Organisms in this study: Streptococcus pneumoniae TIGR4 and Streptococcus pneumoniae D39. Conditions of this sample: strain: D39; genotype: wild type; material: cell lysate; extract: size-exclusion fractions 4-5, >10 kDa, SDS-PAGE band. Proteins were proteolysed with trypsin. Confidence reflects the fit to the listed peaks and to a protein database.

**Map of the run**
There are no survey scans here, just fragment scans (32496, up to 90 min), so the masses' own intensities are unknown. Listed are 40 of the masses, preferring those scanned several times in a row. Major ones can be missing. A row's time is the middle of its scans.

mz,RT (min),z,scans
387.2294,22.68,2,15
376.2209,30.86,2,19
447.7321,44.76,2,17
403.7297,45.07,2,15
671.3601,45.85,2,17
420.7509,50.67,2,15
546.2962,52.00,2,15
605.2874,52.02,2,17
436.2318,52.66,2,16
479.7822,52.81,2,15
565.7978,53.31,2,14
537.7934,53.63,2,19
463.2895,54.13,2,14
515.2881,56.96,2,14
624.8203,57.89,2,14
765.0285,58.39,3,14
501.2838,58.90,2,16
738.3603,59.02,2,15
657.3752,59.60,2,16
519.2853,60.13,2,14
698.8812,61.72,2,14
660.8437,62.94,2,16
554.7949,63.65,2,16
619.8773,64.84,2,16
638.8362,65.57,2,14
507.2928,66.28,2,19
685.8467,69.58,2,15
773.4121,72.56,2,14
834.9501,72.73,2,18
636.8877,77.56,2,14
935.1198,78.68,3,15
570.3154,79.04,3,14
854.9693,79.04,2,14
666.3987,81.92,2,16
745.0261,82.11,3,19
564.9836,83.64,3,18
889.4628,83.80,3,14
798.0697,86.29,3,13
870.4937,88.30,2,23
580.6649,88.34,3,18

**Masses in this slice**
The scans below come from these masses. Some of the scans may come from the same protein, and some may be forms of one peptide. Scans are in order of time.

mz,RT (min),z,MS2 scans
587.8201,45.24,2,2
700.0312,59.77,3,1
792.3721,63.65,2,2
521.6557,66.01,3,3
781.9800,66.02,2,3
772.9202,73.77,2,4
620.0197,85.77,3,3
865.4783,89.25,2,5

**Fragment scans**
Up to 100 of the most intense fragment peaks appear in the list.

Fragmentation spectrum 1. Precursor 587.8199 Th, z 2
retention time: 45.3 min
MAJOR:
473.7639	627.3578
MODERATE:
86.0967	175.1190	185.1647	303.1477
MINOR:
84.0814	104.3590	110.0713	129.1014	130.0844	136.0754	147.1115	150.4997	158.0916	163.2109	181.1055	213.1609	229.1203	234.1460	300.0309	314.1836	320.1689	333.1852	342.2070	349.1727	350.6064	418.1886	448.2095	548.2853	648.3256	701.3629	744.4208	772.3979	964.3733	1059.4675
Suggested sequence: LDYRPNAVAR [80%]
Source protein: Catabolite control protein A (ccpA, A0A0H2ZQ65), if the peptide is right
Matched peaks: 86.0967 imm. L/I | 136.0754 imm. Y | 158.0916 y1-NH3 | 175.1190 y1 | 229.1203 b2 | 314.1836 y6++ | 473.7639 y8++ | 548.2853 b4 | 627.3578 y6

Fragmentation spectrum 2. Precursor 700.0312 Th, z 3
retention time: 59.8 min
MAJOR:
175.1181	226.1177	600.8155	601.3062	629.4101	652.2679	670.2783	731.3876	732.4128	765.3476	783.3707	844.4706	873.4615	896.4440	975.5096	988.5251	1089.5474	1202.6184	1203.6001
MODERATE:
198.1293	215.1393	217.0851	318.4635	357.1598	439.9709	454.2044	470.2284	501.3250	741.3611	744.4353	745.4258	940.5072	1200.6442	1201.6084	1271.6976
Suggested sequence: GSEAHSTIILTDEDKNVLR [99%]
Source protein: UPF0371 protein SPD_0310 (SPD_0310, Q04MC1) (or a close relative)
Matched peaks: 175.1181 y1 | 629.4101 y5 | 652.2679 b7-H2O | 670.2783 b7 | 744.4353 y6 | 765.3476 b8-H2O | 783.3707 b8 | 873.4615 y7 | 896.4440 b9 | 988.5251 y8 | 1089.5474 y9 | 1202.6184 y10

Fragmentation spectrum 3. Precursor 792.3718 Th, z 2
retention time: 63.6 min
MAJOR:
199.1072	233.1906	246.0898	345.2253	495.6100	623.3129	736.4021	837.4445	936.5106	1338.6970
Suggested sequence: MNADDTVTIYDVAR [90%]
Source protein: Catabolite control protein A (ccpA, A0A0H2ZQ65)
Matched peaks: 246.0898 b2 | 345.2253 y3 | 623.3129 y5 | 736.4021 y6 | 837.4445 y7 | 936.5106 y8

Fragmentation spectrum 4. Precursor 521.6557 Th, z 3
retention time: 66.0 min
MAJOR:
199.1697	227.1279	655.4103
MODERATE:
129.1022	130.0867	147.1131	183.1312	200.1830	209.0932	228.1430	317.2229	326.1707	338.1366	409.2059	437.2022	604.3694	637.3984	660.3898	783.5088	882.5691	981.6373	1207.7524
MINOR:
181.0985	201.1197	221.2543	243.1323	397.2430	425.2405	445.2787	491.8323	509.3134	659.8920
Suggested sequence: LIEPEVVKPIQGLK [99%]
Source protein: UPF0371 protein SPD_0310 (SPD_0310, Q04MC1) (or a close relative)
Matched peaks: 129.1022 y1-H2O | 130.0867 y1-NH3 | 147.1131 y1 | 317.2229 y3 | 326.1707 internal-PEV | 425.2405 internal-PEVV | 445.2787 y4 | 604.3694 y11++ | 655.4103 y6 | 659.8920 y12-H2O++ | 660.3898 y12-NH3++ | 783.5088 y7 | 882.5691 y8 | 981.6373 y9 | 1207.7524 y11

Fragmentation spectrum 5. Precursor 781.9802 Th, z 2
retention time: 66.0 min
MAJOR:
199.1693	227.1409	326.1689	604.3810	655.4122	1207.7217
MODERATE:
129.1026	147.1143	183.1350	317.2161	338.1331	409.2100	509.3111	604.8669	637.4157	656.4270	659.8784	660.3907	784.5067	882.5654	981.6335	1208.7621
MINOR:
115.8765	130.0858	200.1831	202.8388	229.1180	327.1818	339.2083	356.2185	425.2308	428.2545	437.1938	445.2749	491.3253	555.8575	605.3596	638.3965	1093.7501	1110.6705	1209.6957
Same neutral mass as scan 4, in a different charge state and at about the same time. Shared peaks include scan 4's y1, y3, y4, y6, y8, y9 and y11++.
Suggested sequence: LIEPEVVKPIQGLK [99%]
Source protein: UPF0371 protein SPD_0310 (SPD_0310, Q04MC1) (or a close relative)
Matched peaks: 129.1026 y1-H2O | 130.0858 y1-NH3 | 147.1143 y1 | 229.1180 internal-EV | 317.2161 y3 | 326.1689 internal-PEV | 356.2185 b3 | 428.2545 y4-NH3 | 445.2749 y4 | 491.3253 y9++ | 555.8575 y10++ | 604.3810 y11++ | 638.3965 y6-NH3 | 655.4122 y6 | 659.8784 y12-H2O++ | 660.3907 y12-NH3++ | 882.5654 y8 | 981.6335 y9 | 1110.6705 y10 | 1207.7217 y11

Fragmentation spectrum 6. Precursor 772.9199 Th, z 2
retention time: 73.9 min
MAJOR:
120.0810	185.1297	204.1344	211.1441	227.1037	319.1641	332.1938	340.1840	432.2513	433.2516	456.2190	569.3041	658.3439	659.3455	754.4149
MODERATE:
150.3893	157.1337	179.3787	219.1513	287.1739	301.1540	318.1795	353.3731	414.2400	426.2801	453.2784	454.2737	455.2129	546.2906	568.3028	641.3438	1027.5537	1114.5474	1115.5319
Suggested sequence: IAFVSGPLVDDINGK [90%]
Source protein: Catabolite control protein A (ccpA, A0A0H2ZQ65)
Matched peaks: 120.0810 imm. F | 157.1337 a2 | 185.1297 b2 | 204.1344 y2 | 301.1540 y3-NH3 | 318.1795 y3 | 332.1938 b3 | 414.2400 y4-NH3 | 546.2906 y5 | 1027.5537 y10

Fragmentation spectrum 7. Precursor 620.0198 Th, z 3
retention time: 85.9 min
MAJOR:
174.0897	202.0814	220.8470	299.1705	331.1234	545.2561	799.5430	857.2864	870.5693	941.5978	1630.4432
Suggested sequence: NSELFGPTAAALINAIKK [90%]
Source protein: UPF0371 protein SPD_0310 (SPD_0310, Q04MC1) (or a close relative)
Matched peaks: 174.0897 a2 | 202.0814 b2 | 299.1705 internal-INA | 331.1234 b3 | 799.5430 y7 | 870.5693 y8 | 941.5978 y9

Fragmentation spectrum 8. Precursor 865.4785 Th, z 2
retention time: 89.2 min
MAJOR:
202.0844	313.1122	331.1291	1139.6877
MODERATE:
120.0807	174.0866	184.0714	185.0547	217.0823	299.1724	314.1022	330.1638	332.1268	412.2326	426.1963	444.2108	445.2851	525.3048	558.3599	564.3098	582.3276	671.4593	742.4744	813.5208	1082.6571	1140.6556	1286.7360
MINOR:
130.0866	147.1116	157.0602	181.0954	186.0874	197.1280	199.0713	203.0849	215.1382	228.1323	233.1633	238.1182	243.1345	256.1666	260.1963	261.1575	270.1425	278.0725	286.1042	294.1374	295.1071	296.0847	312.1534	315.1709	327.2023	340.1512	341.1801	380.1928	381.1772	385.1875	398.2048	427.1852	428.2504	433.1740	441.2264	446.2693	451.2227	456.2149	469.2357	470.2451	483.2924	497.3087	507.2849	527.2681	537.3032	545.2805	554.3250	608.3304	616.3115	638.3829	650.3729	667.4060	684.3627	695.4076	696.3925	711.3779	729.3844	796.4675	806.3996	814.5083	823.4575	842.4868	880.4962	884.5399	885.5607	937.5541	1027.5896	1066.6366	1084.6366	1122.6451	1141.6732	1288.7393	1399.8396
Compared with scan 7, the neutral mass is about 128.10 Da lighter. Shared peaks include that scan's b2 and b3. Moved by the same mass: that scan's y8 to 742.4744 (y7 here), y9 to 813.5208 (y8 here).
Suggested sequence: NSELFGPTAAALINAIK [99%]
Source protein: UPF0371 protein SPD_0310 (SPD_0310, Q04MC1) (or a close relative)
Matched peaks: 120.0807 imm. F | 130.0866 y1-NH3 | 147.1116 y1 | 174.0866 a2 | 184.0714 b2-H2O | 185.0547 b2-NH3 | 186.0874 internal-NA | 199.0713 internal-SE-H2O | 202.0844 b2 | 215.1382 internal-EL-CO | 217.0823 internal-SE | 228.1323 internal-IN | 233.1633 internal-LF-CO | 243.1345 internal-EL | 256.1666 internal-AAL | 260.1963 y2 | 261.1575 internal-LF | 299.1724 internal-INA | 312.1534 internal-SEL-H2O | 313.1122 b3-H2O | 314.1022 b3-NH3 | 327.2023 internal-AAAL | 330.1638 internal-SEL | 331.1291 b3 | 341.1801 internal-PTAA | 426.1963 b4-H2O | 427.1852 b4-NH3 | 428.2504 y4-NH3 | 444.2108 b4 | 445.2851 y4 | 525.3048 internal-PTAAAL | 558.3599 y5 | 742.4744 y7 | 813.5208 y8 | 884.5399 y9 | 1082.6571 y11 | 1122.6451 y12-NH3 | 1139.6877 y12 | 1286.7360 y13 | 1399.8396 y14

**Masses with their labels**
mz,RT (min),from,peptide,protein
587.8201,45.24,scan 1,LDYRPNAVAR (uncertain),"ccpA, if the peptide is right"
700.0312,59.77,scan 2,GSEAHSTIILTDEDKNVLR,SPD_0310 (or a close relative)
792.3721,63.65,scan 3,MNADDTVTIYDVAR,ccpA
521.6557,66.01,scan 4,LIEPEVVKPIQGLK,SPD_0310 (or a close relative)
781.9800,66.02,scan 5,LIEPEVVKPIQGLK,SPD_0310 (or a close relative)
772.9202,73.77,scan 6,IAFVSGPLVDDINGK,ccpA
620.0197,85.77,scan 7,NSELFGPTAAALINAIKK,SPD_0310 (or a close relative)
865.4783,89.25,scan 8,NSELFGPTAAALINAIK,SPD_0310 (or a close relative)

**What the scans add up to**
- Scans 2, 4, 5, 7 and 8: 4 peptides of UPF0371 protein SPD_0310 (SPD_0310, Q04MC1). These scans cover residues 374-391, 401-414 and 456-474 of its 494 residues. Each could also come from a close relative.
- Scans 3 and 6: 2 peptides of Catabolite control protein A (ccpA, A0A0H2ZQ65). These scans cover residues 1-14 and 183-197 of its 336 residues. Scan 1 may belong here too.